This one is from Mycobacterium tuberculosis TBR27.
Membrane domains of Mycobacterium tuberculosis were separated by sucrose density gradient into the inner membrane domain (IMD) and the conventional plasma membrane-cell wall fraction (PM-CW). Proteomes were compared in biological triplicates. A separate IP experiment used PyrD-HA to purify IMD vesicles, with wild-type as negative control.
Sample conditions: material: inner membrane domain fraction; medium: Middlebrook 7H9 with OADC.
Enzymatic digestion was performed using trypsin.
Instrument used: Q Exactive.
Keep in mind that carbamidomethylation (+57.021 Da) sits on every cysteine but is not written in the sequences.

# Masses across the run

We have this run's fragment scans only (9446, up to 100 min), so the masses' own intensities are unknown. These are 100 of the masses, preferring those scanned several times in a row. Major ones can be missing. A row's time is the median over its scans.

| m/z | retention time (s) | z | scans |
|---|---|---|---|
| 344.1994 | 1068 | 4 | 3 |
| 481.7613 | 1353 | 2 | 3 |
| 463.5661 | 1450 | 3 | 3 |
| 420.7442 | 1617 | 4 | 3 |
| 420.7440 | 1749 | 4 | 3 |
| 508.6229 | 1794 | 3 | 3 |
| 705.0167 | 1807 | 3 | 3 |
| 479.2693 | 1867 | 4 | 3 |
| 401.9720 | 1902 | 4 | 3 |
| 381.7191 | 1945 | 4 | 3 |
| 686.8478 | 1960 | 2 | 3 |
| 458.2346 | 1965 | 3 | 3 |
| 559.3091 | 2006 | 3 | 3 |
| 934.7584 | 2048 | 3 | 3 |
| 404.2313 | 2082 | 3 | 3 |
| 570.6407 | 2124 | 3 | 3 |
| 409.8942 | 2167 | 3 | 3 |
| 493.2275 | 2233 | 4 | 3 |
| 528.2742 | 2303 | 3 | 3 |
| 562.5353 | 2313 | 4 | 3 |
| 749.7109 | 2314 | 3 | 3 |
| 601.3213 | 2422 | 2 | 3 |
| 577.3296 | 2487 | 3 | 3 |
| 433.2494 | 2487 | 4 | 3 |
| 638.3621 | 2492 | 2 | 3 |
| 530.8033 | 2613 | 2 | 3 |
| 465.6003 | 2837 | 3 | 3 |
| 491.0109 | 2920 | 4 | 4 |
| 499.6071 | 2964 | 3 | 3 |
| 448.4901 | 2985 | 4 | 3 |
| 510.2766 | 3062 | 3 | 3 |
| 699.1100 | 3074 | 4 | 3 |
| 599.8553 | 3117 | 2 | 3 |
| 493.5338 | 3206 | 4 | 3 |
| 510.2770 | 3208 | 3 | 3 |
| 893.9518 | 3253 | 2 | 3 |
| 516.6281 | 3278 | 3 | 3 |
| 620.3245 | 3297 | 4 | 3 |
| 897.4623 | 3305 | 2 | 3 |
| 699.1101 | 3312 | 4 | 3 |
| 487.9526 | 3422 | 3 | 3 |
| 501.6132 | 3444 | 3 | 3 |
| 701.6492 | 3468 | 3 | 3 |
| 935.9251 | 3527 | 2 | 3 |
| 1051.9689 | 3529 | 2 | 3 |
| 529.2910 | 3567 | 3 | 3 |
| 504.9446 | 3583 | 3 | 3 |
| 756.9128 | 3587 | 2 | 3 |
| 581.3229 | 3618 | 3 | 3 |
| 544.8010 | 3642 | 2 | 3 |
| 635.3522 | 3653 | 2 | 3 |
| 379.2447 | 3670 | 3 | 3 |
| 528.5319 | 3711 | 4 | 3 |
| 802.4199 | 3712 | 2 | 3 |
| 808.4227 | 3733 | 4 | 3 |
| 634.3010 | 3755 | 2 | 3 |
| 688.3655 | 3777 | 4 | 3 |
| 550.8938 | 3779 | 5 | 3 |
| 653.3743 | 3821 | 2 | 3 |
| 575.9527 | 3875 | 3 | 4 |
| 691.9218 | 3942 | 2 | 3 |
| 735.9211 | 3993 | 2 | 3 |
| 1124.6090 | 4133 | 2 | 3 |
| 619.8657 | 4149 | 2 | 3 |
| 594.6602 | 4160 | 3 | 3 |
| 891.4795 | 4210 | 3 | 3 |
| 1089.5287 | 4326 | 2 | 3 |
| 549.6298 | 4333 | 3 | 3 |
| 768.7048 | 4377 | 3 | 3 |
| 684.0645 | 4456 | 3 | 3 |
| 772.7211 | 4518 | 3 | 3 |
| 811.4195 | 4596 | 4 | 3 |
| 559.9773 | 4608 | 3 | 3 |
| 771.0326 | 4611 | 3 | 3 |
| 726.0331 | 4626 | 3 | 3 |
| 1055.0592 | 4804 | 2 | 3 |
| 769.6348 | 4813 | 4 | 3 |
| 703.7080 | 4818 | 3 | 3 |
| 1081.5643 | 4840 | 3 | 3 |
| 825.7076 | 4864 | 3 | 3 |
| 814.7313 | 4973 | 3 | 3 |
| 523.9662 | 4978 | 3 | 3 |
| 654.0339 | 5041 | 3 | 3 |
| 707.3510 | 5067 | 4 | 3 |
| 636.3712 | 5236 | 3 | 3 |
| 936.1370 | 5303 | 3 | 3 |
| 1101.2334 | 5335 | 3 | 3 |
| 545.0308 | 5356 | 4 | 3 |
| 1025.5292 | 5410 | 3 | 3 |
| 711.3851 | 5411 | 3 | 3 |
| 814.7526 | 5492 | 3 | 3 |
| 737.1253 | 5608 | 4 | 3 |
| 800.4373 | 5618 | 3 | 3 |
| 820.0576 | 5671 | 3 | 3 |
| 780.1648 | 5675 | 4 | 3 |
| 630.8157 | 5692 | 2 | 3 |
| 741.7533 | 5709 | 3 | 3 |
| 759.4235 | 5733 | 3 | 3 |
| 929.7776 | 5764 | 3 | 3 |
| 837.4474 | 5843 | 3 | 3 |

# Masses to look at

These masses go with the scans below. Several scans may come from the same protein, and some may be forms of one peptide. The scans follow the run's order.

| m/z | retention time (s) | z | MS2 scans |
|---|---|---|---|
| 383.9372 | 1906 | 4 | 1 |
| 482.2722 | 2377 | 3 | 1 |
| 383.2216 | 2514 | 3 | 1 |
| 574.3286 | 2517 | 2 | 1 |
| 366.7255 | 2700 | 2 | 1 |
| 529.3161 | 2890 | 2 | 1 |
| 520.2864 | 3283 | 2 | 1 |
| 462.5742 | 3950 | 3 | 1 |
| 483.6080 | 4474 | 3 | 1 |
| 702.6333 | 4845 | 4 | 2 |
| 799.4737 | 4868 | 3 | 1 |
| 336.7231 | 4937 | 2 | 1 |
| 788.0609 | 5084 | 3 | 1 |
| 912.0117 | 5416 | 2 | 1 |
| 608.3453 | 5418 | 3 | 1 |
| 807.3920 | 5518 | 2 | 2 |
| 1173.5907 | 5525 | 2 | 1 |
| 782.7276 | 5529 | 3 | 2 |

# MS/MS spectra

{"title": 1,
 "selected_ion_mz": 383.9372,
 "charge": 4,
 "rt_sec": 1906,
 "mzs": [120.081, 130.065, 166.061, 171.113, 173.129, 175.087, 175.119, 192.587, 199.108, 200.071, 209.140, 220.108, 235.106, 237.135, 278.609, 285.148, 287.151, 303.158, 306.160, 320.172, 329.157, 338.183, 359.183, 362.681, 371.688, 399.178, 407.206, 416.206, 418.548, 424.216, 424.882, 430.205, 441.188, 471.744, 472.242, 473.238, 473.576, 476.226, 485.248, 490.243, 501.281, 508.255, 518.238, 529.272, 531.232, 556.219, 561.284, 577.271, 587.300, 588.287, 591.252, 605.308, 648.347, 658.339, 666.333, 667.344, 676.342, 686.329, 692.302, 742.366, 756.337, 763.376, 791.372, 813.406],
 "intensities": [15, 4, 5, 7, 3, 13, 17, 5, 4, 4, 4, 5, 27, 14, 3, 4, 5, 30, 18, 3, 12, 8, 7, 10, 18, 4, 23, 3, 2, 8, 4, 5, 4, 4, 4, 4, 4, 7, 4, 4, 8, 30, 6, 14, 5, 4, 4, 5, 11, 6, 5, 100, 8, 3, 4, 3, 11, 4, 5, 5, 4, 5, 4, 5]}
Leading candidate: DFRGDTVHPTTMR
Reliability: 99%
Next best: none
Ions assigned: {"F immonium": 120.081, "internal PT-CO": 171.113, "y1": 175.119, "internal PT": 199.108, "internal VH-CO": 209.140, "a2": 235.106, "internal VH": 237.135, "y5++": 303.158, "y2": 306.160, "internal TVH-H2O": 320.172, "internal RGD": 329.157, "internal TVH": 338.183, "y6-H2O++": 362.681, "y6++": 371.688, "y3": 407.206, "y11+++": 424.216, "internal RGDT": 430.205, "y8++": 471.744, "y8++ 13C": 472.242, "y12+++": 473.238, "y12+++ 13C": 473.576, "b4": 476.226, "y4-H2O": 490.243, "y4": 508.255, "y5-H2O": 587.300, "y5-NH3": 588.287, "b5": 591.252, "y5": 605.308, "b6": 692.302, "y6": 742.366, "a7": 763.376, "b7": 791.372}

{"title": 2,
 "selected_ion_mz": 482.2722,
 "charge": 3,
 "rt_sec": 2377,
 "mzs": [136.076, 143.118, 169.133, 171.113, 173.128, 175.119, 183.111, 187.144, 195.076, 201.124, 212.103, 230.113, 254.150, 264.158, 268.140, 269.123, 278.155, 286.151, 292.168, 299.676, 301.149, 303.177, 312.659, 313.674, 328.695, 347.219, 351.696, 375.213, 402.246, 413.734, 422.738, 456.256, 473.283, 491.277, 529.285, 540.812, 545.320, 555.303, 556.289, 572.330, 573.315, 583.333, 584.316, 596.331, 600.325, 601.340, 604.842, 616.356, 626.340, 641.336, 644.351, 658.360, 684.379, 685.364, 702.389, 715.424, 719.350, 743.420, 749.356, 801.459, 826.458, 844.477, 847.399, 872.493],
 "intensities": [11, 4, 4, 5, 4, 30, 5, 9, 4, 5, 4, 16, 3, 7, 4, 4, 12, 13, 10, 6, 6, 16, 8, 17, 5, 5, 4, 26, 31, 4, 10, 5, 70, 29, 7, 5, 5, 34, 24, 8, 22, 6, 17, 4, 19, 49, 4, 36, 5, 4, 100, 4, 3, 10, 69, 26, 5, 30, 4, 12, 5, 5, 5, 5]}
Leading candidate: RAFPTAVTQAVQR
Reliability: 99%
Next best: none
Ions assigned: {"internal AV-CO": 143.118, "internal AV": 171.113, "internal VT-CO": 173.128, "y1": 175.119, "internal VT-H2O": 183.111, "internal VT": 201.124, "internal TQ-H2O": 212.103, "internal TQ": 230.113, "b5-H2O++": 278.155, "y2-NH3": 286.151, "internal TQA": 301.149, "y2": 303.177, "b6-H2O++": 313.674, "a3": 347.219, "y6++": 351.696, "b3": 375.213, "y3": 402.246, "b8-H2O++": 413.734, "b8++": 422.738, "y4-NH3": 456.256, "y4": 473.283, "a5": 545.320, "b5-H2O": 555.303, "b5-NH3": 556.289, "b5": 573.315, "y5-NH3": 584.316, "y11-H2O++": 600.325, "y5": 601.340, "a6": 616.356, "b6-H2O": 626.340, "b6": 644.351, "y6-H2O": 684.379, "y6-NH3": 685.364, "y6": 702.389, "a7": 715.424, "b7": 743.420, "y7": 801.459, "b8-H2O": 826.458, "y8": 872.493}

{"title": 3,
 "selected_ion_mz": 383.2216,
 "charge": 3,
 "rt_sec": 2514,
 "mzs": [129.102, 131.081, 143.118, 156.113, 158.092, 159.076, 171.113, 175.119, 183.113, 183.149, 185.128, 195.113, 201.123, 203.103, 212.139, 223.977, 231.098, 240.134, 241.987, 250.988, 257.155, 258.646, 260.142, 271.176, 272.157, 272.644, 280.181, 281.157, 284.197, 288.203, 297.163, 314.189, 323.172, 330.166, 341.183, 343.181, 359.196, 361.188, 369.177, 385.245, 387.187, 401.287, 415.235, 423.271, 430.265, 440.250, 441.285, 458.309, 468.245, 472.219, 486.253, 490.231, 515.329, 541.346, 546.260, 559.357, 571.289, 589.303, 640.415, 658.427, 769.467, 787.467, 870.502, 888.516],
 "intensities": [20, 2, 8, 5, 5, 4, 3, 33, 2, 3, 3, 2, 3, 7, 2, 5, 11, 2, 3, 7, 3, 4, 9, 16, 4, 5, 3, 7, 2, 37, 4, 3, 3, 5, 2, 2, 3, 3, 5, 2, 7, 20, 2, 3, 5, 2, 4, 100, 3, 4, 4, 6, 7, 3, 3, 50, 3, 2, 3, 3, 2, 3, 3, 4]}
Leading candidate: MKTEVTGLLR
Reliability: 99%
Next best: none
Ions assigned: {"internal TG-CO": 131.081, "internal GL-CO": 143.118, "y1-NH3": 158.092, "internal TG": 159.076, "internal GL": 171.113, "y1": 175.119, "internal VT-H2O": 183.113, "internal VT": 201.123, "internal TE-CO": 203.103, "internal TE": 231.098, "b2": 260.142, "y2-NH3": 271.176, "internal TGL": 272.157, "y5++": 280.181, "internal GLL": 284.197, "y2": 288.203, "internal TEV": 330.166, "internal KTE-H2O": 341.183, "b3-H2O": 343.181, "internal KTE": 359.196, "b3": 361.188, "internal TGLL": 385.245, "internal EVTG": 387.187, "y3": 401.287, "y4-NH3": 441.285, "y4": 458.309, "b4-H2O": 472.219, "b4": 490.231, "y5-H2O": 541.346, "y5": 559.357, "b5-H2O": 571.289, "b5": 589.303, "y6-H2O": 640.415, "y6": 658.427, "y7": 787.467, "y8-H2O": 870.502, "y8": 888.516}

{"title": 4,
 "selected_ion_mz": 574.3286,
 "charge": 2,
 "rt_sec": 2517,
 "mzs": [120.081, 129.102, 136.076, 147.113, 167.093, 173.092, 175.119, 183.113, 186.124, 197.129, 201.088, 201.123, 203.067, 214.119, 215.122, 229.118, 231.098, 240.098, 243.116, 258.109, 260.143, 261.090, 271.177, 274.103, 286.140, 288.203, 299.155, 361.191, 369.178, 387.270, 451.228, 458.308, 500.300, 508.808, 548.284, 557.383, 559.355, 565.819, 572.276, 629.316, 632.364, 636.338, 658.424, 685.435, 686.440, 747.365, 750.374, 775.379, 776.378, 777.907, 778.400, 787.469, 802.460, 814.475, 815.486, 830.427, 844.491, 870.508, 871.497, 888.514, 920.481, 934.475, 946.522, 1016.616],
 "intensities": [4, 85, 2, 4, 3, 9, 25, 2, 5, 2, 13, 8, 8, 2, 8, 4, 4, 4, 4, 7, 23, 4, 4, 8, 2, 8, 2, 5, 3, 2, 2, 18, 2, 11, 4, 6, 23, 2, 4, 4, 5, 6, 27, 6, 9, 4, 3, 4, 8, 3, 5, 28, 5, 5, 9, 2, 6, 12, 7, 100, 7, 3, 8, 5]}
The same neutral mass as scan 3, in a different charge state and at about the same time. The peaks in common include scan 3's b3, y1, y2, y4, y5, y6, y7 and y8.
Leading candidate: MKTEVTGLLR
Reliability: 99%
Next best: none
Ions assigned: {"y1": 175.119, "internal VT-H2O": 183.113, "internal VT": 201.123, "internal EV": 229.118, "internal TE": 231.098, "b2-NH3": 243.116, "b2": 260.143, "y2-NH3": 271.177, "y2": 288.203, "b3": 361.191, "y4": 458.308, "y9-NH3++": 500.300, "y9++": 508.808, "y5": 559.355, "precursor-NH3++": 565.819, "b5-NH3": 572.276, "y6": 658.424, "b7": 747.365, "y7": 787.469, "y8-H2O": 870.508, "y8": 888.514, "y9": 1016.616}

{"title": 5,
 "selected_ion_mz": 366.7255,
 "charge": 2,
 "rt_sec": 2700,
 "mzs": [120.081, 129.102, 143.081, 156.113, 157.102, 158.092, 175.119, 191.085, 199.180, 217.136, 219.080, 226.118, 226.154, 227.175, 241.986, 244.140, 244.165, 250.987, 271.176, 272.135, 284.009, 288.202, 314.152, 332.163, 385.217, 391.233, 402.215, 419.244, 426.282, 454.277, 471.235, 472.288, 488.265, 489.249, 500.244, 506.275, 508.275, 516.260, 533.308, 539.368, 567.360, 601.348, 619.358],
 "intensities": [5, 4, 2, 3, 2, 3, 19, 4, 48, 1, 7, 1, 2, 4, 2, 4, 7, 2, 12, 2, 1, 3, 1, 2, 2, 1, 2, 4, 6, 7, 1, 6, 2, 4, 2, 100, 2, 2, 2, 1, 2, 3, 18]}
Leading candidate: unassigned

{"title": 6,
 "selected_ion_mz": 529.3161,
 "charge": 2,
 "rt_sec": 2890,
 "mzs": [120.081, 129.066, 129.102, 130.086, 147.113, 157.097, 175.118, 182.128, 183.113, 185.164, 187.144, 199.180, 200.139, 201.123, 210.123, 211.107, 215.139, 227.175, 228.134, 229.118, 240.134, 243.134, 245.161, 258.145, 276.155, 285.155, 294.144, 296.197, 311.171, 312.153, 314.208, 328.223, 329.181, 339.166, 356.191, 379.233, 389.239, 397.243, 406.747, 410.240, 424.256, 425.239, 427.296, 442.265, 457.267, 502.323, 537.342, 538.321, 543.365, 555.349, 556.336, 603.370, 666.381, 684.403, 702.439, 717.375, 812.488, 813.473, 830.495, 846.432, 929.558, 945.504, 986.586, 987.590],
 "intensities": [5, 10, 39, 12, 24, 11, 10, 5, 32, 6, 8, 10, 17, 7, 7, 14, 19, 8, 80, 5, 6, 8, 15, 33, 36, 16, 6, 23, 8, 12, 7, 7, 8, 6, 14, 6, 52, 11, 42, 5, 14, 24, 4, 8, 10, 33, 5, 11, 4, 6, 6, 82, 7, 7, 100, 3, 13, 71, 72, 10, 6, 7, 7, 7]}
Leading candidate: AGVQVTLLEK
Reliability: 99%
Next best: none
Ions assigned: {"b2": 129.066, "y1-H2O": 129.102, "y1-NH3": 130.086, "y1": 147.113, "internal GV": 157.097, "internal VT-H2O": 183.113, "internal TL-CO": 187.144, "internal LL-CO": 199.180, "a3": 200.139, "internal VT": 201.123, "b3-H2O": 210.123, "internal TL": 215.139, "internal LL": 227.175, "b3": 228.134, "internal LE": 243.134, "y2-H2O": 258.145, "y2": 276.155, "internal GVQ": 285.155, "internal VTL-H2O": 296.197, "internal QVT-H2O": 311.171, "internal VTL": 314.208, "internal TLL": 328.223, "internal QVT": 329.181, "b4-NH3": 339.166, "b4": 356.191, "y3": 389.239, "y7-H2O++": 406.747, "internal VTLL": 427.296, "internal QVTL": 442.265, "internal TLLE": 457.267, "y4": 502.323, "y5": 603.370, "y6": 702.439, "y7-H2O": 812.488, "y7-NH3": 813.473, "y7": 830.495, "y8": 929.558, "y9": 986.586, "y9 13C": 987.590}

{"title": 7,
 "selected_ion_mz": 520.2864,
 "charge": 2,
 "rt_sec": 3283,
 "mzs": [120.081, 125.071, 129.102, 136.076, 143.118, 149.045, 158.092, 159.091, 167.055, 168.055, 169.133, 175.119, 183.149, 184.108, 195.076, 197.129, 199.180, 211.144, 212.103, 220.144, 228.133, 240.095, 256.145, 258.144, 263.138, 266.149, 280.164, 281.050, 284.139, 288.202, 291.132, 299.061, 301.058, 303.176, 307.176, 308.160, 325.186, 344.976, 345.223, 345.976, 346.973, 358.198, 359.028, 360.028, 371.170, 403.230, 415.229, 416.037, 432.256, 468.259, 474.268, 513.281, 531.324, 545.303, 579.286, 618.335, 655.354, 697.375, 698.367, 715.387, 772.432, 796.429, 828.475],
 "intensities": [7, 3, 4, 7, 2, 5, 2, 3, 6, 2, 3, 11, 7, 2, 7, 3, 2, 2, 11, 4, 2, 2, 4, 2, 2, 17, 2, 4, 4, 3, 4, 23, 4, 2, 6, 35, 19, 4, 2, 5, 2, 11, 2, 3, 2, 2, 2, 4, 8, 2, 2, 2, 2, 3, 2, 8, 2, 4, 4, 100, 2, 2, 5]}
Leading candidate: NPIPWSGLR
Reliability: 99%
Next best: none
Ions assigned: {"y1-NH3": 158.092, "W immonium": 159.091, "y1": 175.119, "internal PI-CO": 183.149, "a2": 184.108, "b2-NH3": 195.076, "internal PI": 211.144, "b2": 212.103, "internal PW-CO": 256.145, "internal SGL": 258.144, "internal PW": 284.139, "y2": 288.202, "b3-H2O": 307.176, "b3-NH3": 308.160, "b3": 325.186, "y3": 345.223, "y6++": 358.198, "internal PWS": 371.170, "y4-NH3": 415.229, "y4": 432.256, "y5": 618.335, "y6-H2O": 697.375, "y6-NH3": 698.367, "y6": 715.387, "y7": 828.475}

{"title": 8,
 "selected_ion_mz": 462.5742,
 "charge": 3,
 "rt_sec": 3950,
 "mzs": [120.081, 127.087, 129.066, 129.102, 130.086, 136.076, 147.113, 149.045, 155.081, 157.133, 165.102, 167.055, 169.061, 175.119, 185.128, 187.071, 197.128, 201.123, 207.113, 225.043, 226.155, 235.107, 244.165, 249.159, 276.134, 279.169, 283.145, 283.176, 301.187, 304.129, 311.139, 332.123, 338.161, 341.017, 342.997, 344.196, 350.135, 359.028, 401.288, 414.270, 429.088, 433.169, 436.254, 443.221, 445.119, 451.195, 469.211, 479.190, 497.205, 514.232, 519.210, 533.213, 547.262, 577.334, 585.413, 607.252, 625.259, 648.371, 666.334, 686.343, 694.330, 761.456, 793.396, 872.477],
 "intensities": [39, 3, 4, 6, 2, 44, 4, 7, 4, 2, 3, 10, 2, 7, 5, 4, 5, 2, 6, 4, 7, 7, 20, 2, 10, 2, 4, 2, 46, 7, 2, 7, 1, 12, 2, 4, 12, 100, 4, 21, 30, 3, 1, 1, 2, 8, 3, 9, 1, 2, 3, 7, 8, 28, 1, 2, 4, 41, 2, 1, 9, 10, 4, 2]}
Leading candidate: EGYFQIAYLGPK
Reliability: 99%
Next best: none
Ions assigned: {"F immonium": 120.081, "internal GP-CO": 127.087, "y1-H2O": 129.102, "y1-NH3": 130.086, "Y immonium": 136.076, "y1": 147.113, "internal GP": 155.081, "internal IA-CO": 157.133, "b2-H2O": 169.061, "internal IA": 185.128, "b2": 187.071, "internal AY-CO": 207.113, "y2-H2O": 226.155, "internal AY": 235.107, "y2": 244.165, "internal FQ": 276.134, "internal YF-CO": 283.145, "y3-H2O": 283.176, "y3": 301.187, "internal YF": 311.139, "b3-H2O": 332.123, "b3": 350.135, "y4": 414.270, "a4": 469.211, "b4-H2O": 479.190, "b4": 497.205, "y5": 577.334, "b5-H2O": 607.252, "b5": 625.259, "y6": 648.371, "y7": 761.456}

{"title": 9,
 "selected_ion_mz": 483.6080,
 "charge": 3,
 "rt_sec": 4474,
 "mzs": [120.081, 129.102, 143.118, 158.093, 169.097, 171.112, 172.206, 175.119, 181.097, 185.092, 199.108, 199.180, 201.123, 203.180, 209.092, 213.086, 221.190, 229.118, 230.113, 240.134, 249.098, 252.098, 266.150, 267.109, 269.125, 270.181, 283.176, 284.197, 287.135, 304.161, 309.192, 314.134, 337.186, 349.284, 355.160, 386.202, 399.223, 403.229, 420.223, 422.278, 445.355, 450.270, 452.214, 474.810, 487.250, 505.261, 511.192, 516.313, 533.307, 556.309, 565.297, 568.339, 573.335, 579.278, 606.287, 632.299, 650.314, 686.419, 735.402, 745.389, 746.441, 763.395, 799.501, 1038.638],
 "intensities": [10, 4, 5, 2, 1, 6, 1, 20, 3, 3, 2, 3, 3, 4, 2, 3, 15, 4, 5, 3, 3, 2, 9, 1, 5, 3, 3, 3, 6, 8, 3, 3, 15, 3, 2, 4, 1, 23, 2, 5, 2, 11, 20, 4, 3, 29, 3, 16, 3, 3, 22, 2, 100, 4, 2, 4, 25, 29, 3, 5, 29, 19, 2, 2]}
Leading candidate: DPTPPAALLGLVER
Reliability: 99%
Next best: none
Ions assigned: {"internal LG-CO": 143.118, "y1-NH3": 158.093, "internal PA": 169.097, "internal LG": 171.112, "y1": 175.119, "internal PT-H2O": 181.097, "a2": 185.092, "internal PT": 199.108, "internal VE-CO": 201.123, "b2": 213.086, "internal VE": 229.118, "internal PAA": 240.134, "internal PPA": 266.150, "internal GLV": 270.181, "internal LLG": 284.197, "y2-NH3": 287.135, "y2": 304.161, "b3": 314.134, "internal PPAA": 337.186, "y3-NH3": 386.202, "internal GLVE": 399.223, "y3": 403.229, "internal PPAAL": 450.270, "y4": 516.313, "y5-NH3": 556.309, "y11++": 568.339, "y5": 573.335, "b6": 579.278, "b7-H2O": 632.299, "b7": 650.314, "y6": 686.419, "a8": 735.402, "b8-H2O": 745.389, "b8": 763.395, "y7": 799.501, "y10": 1038.638}

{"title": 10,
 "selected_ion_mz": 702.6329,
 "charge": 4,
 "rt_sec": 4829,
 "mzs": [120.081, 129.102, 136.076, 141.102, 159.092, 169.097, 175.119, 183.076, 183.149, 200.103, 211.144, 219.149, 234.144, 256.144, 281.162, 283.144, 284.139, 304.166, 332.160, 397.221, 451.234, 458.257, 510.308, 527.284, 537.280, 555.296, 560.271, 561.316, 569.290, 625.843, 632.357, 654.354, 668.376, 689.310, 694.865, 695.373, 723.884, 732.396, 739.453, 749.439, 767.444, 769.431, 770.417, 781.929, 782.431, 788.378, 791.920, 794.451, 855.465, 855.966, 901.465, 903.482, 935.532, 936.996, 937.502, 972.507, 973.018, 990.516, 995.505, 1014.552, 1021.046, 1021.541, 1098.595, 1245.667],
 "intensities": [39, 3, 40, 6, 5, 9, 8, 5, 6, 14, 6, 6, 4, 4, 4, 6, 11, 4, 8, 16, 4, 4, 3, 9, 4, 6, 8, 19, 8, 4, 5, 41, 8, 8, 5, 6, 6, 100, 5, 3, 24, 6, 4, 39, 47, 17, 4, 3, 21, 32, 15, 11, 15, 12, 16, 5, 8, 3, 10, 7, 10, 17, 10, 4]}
Leading candidate: LPWLSAVPAYFVGVGVRPEHAPAFAR
Reliability: 99%
Next best: none
Ions assigned: {"F immonium": 120.081, "Y immonium": 136.076, "internal PA-CO": 141.102, "W immonium": 159.092, "internal PA": 169.097, "y1": 175.119, "a2": 183.149, "b2": 211.144, "internal PW-CO": 256.144, "y5++": 281.162, "internal PW": 284.139, "internal FVG": 304.166, "internal PAY": 332.160, "b3": 397.221, "b4": 510.308, "internal PWLSA": 555.296, "y5": 561.316, "y11++": 625.843, "y6": 632.357, "y12++": 654.354, "b6": 668.376, "y13-NH3++": 695.373, "y14-NH3++": 723.884, "y14++": 732.396, "a7": 739.453, "b7-H2O": 749.439, "b7": 767.444, "y15++": 781.929, "y15++ 13C": 782.431, "y16++": 855.465, "y16++ 13C": 855.966, "b9": 935.532, "y17++": 936.996, "y17++ 13C": 937.502, "y18++": 972.507, "y18++ 13C": 973.018, "y9": 995.505, "y19++": 1021.046, "y19++ 13C": 1021.541, "b10": 1098.595, "b11": 1245.667}

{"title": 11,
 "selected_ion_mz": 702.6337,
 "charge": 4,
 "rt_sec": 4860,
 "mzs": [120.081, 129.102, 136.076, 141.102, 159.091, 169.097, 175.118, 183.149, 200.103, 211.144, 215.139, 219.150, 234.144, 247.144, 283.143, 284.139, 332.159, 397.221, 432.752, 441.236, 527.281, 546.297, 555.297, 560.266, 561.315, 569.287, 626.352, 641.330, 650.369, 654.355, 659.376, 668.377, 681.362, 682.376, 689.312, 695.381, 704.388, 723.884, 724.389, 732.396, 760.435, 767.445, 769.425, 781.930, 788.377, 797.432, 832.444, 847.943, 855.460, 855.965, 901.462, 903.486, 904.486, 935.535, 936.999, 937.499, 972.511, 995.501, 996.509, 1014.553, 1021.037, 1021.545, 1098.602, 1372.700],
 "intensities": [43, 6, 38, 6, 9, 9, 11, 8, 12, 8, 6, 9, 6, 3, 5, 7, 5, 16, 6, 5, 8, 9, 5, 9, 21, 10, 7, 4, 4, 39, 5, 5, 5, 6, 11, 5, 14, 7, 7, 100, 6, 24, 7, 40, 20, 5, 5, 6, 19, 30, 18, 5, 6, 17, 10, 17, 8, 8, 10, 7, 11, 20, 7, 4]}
The same precursor as scan 10. The peaks in common include that scan's y9, y12++, y14++, y15++, y16++, y17++, y18++ and y19++.
Leading candidate: LPWLSAVPAYFVGVGVRPEHAPAFAR
Reliability: 99%
Next best: none
Ions assigned: {"F immonium": 120.081, "Y immonium": 136.076, "internal PA-CO": 141.102, "W immonium": 159.091, "internal PA": 169.097, "y1": 175.118, "a2": 183.149, "b2": 211.144, "internal FV-CO": 219.150, "internal FV": 247.144, "internal PW": 284.139, "internal PAY": 332.159, "b3": 397.221, "internal PWLSA": 555.297, "y5": 561.315, "b6-H2O": 650.369, "y12++": 654.355, "b6": 668.377, "y13-NH3++": 695.381, "y14-NH3++": 723.884, "y14-NH3++ 13C": 724.389, "y14++": 732.396, "b7": 767.445, "y7": 769.425, "y15++": 781.930, "y16++": 855.460, "y16++ 13C": 855.965, "b9": 935.535, "y17++": 936.999, "y17++ 13C": 937.499, "y18++": 972.511, "y9": 995.501, "y9 13C": 996.509, "y19++": 1021.037, "y19++ 13C": 1021.545, "b10": 1098.602}

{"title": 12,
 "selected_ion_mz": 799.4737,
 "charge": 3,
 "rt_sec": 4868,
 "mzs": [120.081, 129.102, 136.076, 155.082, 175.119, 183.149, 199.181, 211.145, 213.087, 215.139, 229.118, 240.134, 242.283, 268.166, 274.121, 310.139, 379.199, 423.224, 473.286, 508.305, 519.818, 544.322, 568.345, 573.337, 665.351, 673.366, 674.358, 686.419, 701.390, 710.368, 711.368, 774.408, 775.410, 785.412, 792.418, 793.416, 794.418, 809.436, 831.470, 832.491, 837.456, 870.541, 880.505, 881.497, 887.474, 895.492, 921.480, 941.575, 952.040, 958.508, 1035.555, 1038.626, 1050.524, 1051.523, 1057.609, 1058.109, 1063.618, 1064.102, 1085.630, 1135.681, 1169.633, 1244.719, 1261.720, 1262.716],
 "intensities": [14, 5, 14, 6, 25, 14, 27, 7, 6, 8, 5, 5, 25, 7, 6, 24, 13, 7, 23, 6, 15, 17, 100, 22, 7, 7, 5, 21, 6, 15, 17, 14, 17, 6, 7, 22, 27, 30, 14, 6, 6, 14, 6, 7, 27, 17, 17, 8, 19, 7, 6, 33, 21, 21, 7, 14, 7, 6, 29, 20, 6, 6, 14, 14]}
Relative to scan 9, the neutral mass is about 947.60 Da heavier. Shared peaks include scan 9's y1, y5, y6, y10 and y11++. Shifted by that mass: scan 9's b3 to 1261.720 (b12 here).
Leading candidate: LLGPLLQGRDPTPPAALLGLVER
Reliability: 99%
Next best: none
Ions assigned: {"internal GP": 155.082, "y1": 175.119, "internal PL-CO": 183.149, "a2": 199.181, "internal PL": 211.145, "internal DP": 213.087, "internal VE": 229.118, "internal PAA": 240.134, "internal LGP": 268.166, "y10++": 519.818, "y11++": 568.345, "y5": 573.337, "y6": 686.419, "y16++": 831.470, "y8": 870.541, "y17++": 895.492, "y9": 941.575, "y18++": 952.040, "y10": 1038.626, "b10": 1063.618, "y11": 1135.681, "b12": 1261.720, "b12 13C": 1262.716}

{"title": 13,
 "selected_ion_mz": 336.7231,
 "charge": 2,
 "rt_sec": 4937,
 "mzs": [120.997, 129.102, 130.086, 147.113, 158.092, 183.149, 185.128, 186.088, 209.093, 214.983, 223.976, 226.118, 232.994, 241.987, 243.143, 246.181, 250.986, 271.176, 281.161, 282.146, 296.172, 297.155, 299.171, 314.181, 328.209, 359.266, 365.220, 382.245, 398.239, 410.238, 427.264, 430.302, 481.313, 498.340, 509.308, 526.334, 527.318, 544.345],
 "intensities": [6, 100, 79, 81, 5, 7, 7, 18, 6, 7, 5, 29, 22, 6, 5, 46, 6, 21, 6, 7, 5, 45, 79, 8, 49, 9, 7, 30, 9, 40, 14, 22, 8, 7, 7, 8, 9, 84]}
Leading candidate: KVVGAAK
Reliability: 60%
Next best: other (confidence 40%)
Ions assigned: {"y1-H2O": 129.102, "y1-NH3": 130.086, "y1": 147.113, "y3-H2O": 271.176, "internal VGAA": 299.171, "precursor-NH3++": 328.209, "a6": 498.340, "b6-NH3": 509.308, "b6": 526.334, "y6-NH3": 527.318, "y6": 544.345}

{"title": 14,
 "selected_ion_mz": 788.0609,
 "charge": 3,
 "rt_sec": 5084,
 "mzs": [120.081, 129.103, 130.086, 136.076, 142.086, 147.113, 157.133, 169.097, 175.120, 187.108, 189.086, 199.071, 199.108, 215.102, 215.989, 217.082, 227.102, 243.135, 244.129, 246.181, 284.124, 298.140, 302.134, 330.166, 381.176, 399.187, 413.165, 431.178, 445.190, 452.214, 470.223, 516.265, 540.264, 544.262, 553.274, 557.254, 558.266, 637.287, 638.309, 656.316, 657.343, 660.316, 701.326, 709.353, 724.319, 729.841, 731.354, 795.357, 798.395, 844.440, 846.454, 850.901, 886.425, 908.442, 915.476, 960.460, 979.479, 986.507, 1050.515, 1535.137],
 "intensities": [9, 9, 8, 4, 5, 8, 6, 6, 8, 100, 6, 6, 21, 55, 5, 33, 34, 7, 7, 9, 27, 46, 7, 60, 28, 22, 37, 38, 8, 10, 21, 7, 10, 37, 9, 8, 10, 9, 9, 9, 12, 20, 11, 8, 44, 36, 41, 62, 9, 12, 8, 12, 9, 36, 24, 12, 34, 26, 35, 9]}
Leading candidate: DVSELLPEATASVAALASM(ox)DEVK
Reliability: 99%
Next best: none
Ions assigned: {"y1-H2O": 129.103, "y1-NH3": 130.086, "y1": 147.113, "a2": 187.108, "internal SE-CO": 189.086, "internal SE-H2O": 199.071, "internal PE-CO": 199.108, "b2": 215.102, "internal SE": 217.082, "internal PE": 227.102, "internal EL": 243.135, "internal ATA": 244.129, "y2": 246.181, "b3-H2O": 284.124, "internal PEA": 298.140, "b3": 302.134, "internal SEL": 330.166, "internal PEAT": 399.187, "b4-H2O": 413.165, "b4": 431.178, "internal PEATA": 470.223, "a5": 516.265, "b5": 544.262, "internal PEATAS": 557.254, "y5": 637.287, "b6": 657.343, "y6-CH4SO": 660.316, "y6": 724.319, "y7-CH4SO": 731.354, "y7": 795.357, "y8-CH4SO": 844.440, "y8": 908.442, "y9-CH4SO": 915.476, "y9": 979.479, "y10-CH4SO": 986.507, "y10": 1050.515}

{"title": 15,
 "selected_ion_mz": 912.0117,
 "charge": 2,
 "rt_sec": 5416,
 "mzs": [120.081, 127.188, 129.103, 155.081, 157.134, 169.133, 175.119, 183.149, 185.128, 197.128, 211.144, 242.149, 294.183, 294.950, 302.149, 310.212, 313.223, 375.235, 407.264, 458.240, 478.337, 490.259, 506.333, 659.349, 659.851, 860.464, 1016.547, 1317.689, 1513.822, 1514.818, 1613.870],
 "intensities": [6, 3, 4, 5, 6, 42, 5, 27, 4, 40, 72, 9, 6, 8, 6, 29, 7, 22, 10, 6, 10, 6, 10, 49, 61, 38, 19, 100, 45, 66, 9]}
Leading candidate: IPVPVPGFGVWALDSLR
Reliability: 99%
Next best: none
Ions assigned: {"F immonium": 120.081, "internal PG": 155.081, "internal AL-CO": 157.134, "internal PV-CO": 169.133, "y1": 175.119, "a2": 183.149, "internal AL": 185.128, "internal PV": 197.128, "b2": 211.144, "internal PVP": 294.183, "internal PGF": 302.149, "b3": 310.212, "y3": 375.235, "b4": 407.264, "internal PGFGV": 458.240, "a5": 478.337, "y4": 490.259, "b5": 506.333, "y12++": 659.349, "y12++ 13C": 659.851, "y7": 860.464, "y9": 1016.547, "y12": 1317.689, "y14": 1513.822, "y14 13C": 1514.818}

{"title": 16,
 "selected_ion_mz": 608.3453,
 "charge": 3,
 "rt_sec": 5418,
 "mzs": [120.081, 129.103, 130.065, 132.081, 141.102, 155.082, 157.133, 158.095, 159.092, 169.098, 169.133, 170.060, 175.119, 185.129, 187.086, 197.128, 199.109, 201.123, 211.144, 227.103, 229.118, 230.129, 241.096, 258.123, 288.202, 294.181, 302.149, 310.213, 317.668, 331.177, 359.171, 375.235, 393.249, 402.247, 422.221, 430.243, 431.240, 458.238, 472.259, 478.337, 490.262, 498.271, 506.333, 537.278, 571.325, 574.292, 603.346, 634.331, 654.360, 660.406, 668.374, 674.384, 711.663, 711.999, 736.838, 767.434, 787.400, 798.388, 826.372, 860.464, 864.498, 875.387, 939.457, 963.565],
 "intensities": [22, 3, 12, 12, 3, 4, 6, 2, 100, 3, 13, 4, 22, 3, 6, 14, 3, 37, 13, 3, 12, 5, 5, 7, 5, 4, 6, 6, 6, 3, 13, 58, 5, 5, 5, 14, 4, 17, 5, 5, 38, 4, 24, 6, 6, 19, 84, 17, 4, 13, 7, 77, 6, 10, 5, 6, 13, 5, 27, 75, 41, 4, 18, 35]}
The same neutral mass as scan 15, in a different charge state and at about the same time. Recurring here: scan 15's b2, b3, b5, y1, y3, y4 and y7.
Leading candidate: IPVPVPGFGVWALDSLR
Reliability: 99%
Next best: none
Ions assigned: {"F immonium": 120.081, "internal PG": 155.082, "internal AL-CO": 157.133, "y1-NH3": 158.095, "W immonium": 159.092, "internal PV-CO": 169.133, "y1": 175.119, "internal AL": 185.129, "internal PV": 197.128, "internal SL": 201.123, "b2": 211.144, "internal LD": 229.118, "internal WA-CO": 230.129, "internal WA": 258.123, "y2": 288.202, "internal PVP": 294.181, "internal PGF": 302.149, "b3": 310.213, "internal PGFG": 359.171, "y3": 375.235, "internal PVPV": 393.249, "y7-NH3++": 422.221, "internal PGFGV": 458.238, "y4-H2O": 472.259, "a5": 478.337, "y4": 490.262, "internal PVPGF": 498.271, "b5": 506.333, "y5": 603.346, "b7": 660.406, "y6": 674.384, "y7": 860.464, "b9": 864.498, "b10": 963.565}
Probable second peptide in the scan: FRTEYEIVNVGDINR (3+, m/z 608.98): y3 402.247, y5 574.292, y7 787.400, b6 826.372, b7 939.457

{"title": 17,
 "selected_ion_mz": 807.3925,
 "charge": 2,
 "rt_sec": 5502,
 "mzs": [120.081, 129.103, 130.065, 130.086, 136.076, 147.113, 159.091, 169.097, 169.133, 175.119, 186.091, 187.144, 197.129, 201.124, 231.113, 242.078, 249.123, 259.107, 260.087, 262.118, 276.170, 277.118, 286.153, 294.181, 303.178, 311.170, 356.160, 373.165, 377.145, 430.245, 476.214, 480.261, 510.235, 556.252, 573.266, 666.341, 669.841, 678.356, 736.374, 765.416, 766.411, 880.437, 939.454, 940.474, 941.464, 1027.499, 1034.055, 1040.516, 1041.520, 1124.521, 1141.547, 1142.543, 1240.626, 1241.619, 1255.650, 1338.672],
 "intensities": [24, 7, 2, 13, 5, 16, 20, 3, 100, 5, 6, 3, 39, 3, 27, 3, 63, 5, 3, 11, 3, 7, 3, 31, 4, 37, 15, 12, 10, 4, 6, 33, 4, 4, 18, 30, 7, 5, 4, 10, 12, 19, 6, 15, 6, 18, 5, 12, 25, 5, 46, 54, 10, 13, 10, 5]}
Leading candidate: EFPVNFDVWWFK
Reliability: 99%
Next best: none
Ions assigned: {"F immonium": 120.081, "y1-H2O": 129.103, "y1-NH3": 130.086, "y1": 147.113, "W immonium": 159.091, "internal PV-CO": 169.133, "internal PV": 197.129, "a2": 249.123, "b2-H2O": 259.107, "internal NF": 262.118, "y2-H2O": 276.170, "b2": 277.118, "internal VW": 286.153, "y2": 294.181, "internal PVN": 311.170, "b3-H2O": 356.160, "internal WW": 373.165, "internal NFD": 377.145, "internal VNFD": 476.214, "y3": 480.261, "internal PVNFD": 573.266, "y4": 666.341, "y5": 765.416, "y6": 880.437, "y7": 1027.499, "y8-NH3": 1124.521, "y8": 1141.547, "y8 13C": 1142.543, "y9": 1240.626, "y9 13C": 1241.619}

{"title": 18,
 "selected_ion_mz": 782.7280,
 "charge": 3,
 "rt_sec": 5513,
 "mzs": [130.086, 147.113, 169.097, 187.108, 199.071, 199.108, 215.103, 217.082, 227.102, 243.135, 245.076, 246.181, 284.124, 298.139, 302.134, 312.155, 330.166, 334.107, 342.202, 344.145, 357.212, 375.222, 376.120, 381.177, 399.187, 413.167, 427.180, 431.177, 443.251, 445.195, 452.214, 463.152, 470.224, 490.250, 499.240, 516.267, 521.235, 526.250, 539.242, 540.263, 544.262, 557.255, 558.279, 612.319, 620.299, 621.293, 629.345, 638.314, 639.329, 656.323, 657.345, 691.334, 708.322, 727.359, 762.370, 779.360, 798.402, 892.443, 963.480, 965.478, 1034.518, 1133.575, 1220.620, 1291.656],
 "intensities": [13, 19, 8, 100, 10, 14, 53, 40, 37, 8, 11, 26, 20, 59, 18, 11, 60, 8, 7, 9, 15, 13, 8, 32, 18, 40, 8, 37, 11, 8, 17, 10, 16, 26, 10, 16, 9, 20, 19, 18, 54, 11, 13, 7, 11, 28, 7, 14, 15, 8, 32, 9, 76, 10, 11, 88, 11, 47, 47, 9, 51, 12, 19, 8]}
Compared with scan 14, the neutral mass is about 16.00 Da lighter. The peaks in common include scan 14's b2, b3, b4, b5, b6, y1 and y2. Moved by the same mass: scan 14's y5 to 621.293, y6 to 708.322, y7 to 779.360, y8 to 892.443, y9 to 963.480.
Leading candidate: DVSELLPEATASVAALASMDEVK
Reliability: 99%
Next best: none
Ions assigned: {"y1-NH3": 130.086, "y1": 147.113, "a2": 187.108, "internal SE-H2O": 199.071, "internal PE-CO": 199.108, "b2": 215.103, "internal SE": 217.082, "internal PE": 227.102, "internal EL": 243.135, "internal DE": 245.076, "y2": 246.181, "b3-H2O": 284.124, "internal PEA": 298.139, "b3": 302.134, "internal SEL-H2O": 312.155, "internal SEL": 330.166, "internal SMD": 334.107, "internal DEV": 344.145, "y3-H2O": 357.212, "y3": 375.222, "internal MDE": 376.120, "y7-H2O++": 381.177, "internal PEAT": 399.187, "b4-H2O": 413.167, "b4": 431.177, "internal SELL": 443.251, "internal SMDE": 463.152, "internal PEATA": 470.224, "y4": 490.250, "a5": 516.267, "b5-H2O": 526.250, "b5": 544.262, "internal PEATAS": 557.255, "y5": 621.293, "a6": 629.345, "b6-H2O": 639.329, "b6": 657.345, "y6": 708.322, "y7": 779.360, "y8": 892.443, "y9": 963.480, "y10": 1034.518, "y12": 1220.620, "y13": 1291.656}

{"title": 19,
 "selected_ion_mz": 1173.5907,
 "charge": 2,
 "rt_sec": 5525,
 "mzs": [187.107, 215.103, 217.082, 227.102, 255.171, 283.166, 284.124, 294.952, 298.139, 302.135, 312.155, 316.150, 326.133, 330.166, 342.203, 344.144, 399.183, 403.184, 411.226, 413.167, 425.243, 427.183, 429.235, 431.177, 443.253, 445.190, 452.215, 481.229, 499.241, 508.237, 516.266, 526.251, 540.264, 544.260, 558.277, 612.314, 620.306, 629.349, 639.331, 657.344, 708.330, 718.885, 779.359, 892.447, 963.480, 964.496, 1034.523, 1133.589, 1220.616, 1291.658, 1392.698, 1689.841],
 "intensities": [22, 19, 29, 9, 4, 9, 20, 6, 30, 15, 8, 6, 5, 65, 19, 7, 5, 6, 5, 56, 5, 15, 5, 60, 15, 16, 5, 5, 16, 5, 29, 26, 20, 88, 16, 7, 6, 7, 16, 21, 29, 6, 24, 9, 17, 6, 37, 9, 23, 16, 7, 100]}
The same neutral mass as scan 18, in a different charge state and at about the same time. Recurring here: scan 18's b6, y6, y7, y8, y9, y10, y12 and y13.
Leading candidate: DVSELLPEATASVAALASMDEVK
Reliability: 99%
Next best: none
Ions assigned: {"a2": 187.107, "b2": 215.103, "internal SE": 217.082, "internal PE": 227.102, "b3-H2O": 284.124, "internal PEA": 298.139, "b3": 302.135, "internal SEL-H2O": 312.155, "internal VSE": 316.150, "internal DEV-H2O": 326.133, "internal SEL": 330.166, "internal DEV": 344.144, "internal PEAT": 399.183, "a4": 403.184, "internal LPEA": 411.226, "b4-H2O": 413.167, "internal VSEL": 429.235, "b4": 431.177, "internal SELL": 443.253, "a5": 516.266, "b5-H2O": 526.251, "b5": 544.260, "a6": 629.349, "b6-H2O": 639.331, "b6": 657.344, "y6": 708.330, "y7": 779.359, "y8": 892.447, "y9": 963.480, "y9 13C": 964.496, "y10": 1034.523, "y11": 1133.589, "y12": 1220.616, "y13": 1291.658, "y14": 1392.698, "y17": 1689.841}

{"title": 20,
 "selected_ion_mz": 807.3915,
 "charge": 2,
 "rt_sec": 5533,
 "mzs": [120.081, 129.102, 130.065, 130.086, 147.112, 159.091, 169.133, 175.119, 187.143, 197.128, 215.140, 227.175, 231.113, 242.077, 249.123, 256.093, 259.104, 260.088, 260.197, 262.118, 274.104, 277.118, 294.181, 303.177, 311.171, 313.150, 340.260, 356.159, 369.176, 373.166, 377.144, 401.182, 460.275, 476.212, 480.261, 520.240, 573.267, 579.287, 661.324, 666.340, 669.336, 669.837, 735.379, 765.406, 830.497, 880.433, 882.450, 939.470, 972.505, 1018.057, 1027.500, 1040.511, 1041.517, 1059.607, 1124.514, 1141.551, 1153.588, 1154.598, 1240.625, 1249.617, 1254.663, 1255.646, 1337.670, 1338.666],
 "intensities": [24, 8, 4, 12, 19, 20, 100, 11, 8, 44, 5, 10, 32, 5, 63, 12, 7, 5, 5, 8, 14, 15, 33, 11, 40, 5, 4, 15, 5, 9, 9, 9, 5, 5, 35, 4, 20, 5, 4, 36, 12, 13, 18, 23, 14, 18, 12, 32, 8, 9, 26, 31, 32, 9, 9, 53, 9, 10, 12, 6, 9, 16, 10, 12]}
The same precursor as scan 17. The peaks in common include that scan's y1, y2, y3, y4, y5, y6, y7 and y8.
Leading candidate: EFPVNFDVWWFK
Reliability: 99%
Next best: none
Ions assigned: {"F immonium": 120.081, "y1-H2O": 129.102, "y1-NH3": 130.086, "y1": 147.112, "W immonium": 159.091, "internal PV-CO": 169.133, "internal PV": 197.128, "a2": 249.123, "b2-H2O": 259.104, "internal NF": 262.118, "b2": 277.118, "y2": 294.181, "internal PVN": 311.171, "b3-H2O": 356.159, "internal WW": 373.166, "internal NFD": 377.144, "internal DVW": 401.182, "internal VNFD": 476.212, "y3": 480.261, "internal WWF": 520.240, "internal PVNFD": 573.267, "y4": 666.340, "y10++": 669.336, "y10++ 13C": 669.837, "y5": 765.406, "y6": 880.433, "y7": 1027.500, "y8-NH3": 1124.514, "y8": 1141.551, "y10": 1337.670, "y10 13C": 1338.666}
Probable second peptide in the scan: GDSVTITGFGVFEQR (2+, m/z 806.90): y1 175.119, b3 260.088, y2 303.177, y4 579.287, y6 735.379, y7 882.450, y8 939.470, y9 1040.511, y10 1153.588

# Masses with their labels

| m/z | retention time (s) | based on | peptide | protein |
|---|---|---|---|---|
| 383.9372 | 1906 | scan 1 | DFRGDTVHPTTMR | ubiF |
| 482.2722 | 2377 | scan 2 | RAFPTAVTQAVQR | ubiF |
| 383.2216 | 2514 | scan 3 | MKTEVTGLLR | ubiF |
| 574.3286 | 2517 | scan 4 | MKTEVTGLLR | ubiF |
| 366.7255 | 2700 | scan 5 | unlabelled | - |
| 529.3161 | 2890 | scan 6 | AGVQVTLLEK | ubiF |
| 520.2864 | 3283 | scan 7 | NPIPWSGLR | Rv0501 |
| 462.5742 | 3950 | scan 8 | EGYFQIAYLGPK | ubiF |
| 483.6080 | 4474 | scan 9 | DPTPPAALLGLVER | ubiF |
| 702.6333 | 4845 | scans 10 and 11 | LPWLSAVPAYFVGVGVRPEHAPAFAR | ubiF |
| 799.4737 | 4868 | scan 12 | LLGPLLQGRDPTPPAALLGLVER | ubiF |
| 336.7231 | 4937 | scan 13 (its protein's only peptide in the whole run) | KVVGAAK (uncertain) | Uncharacterized protein (A0A655JIB0), if the peptide is right (rests on one peptide) |
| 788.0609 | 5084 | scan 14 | DVSELLPEATASVAALASM(ox)DEVK | ubiF |
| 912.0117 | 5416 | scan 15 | IPVPVPGFGVWALDSLR | Rv0501 |
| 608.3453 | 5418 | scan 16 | IPVPVPGFGVWALDSLR | Rv0501 |
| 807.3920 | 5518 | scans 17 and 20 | EFPVNFDVWWFK | ubiF |
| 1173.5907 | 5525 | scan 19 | DVSELLPEATASVAALASMDEVK | ubiF |
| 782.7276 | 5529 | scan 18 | DVSELLPEATASVAALASMDEVK | ubiF |

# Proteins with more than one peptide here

- Scans 1, 2, 3, 4, 6, 8, 9, 10, 11, 12, 14, 17, 18, 19 and 20: 10 peptides of Oxidoreductase (ubiF, A0A045JSM5). These scans cover residues 74-83, 90-102, 174-183, 227-238, 265-276, 293-315, 385-397 and 403-451 of its 460 residues.
- Scans 7, 15 and 16: 2 peptides of Uncharacterized protein Rv0501 (Rv0501, P9WKT3). These scans cover residues 273-289 and 368-376 of its 376 residues.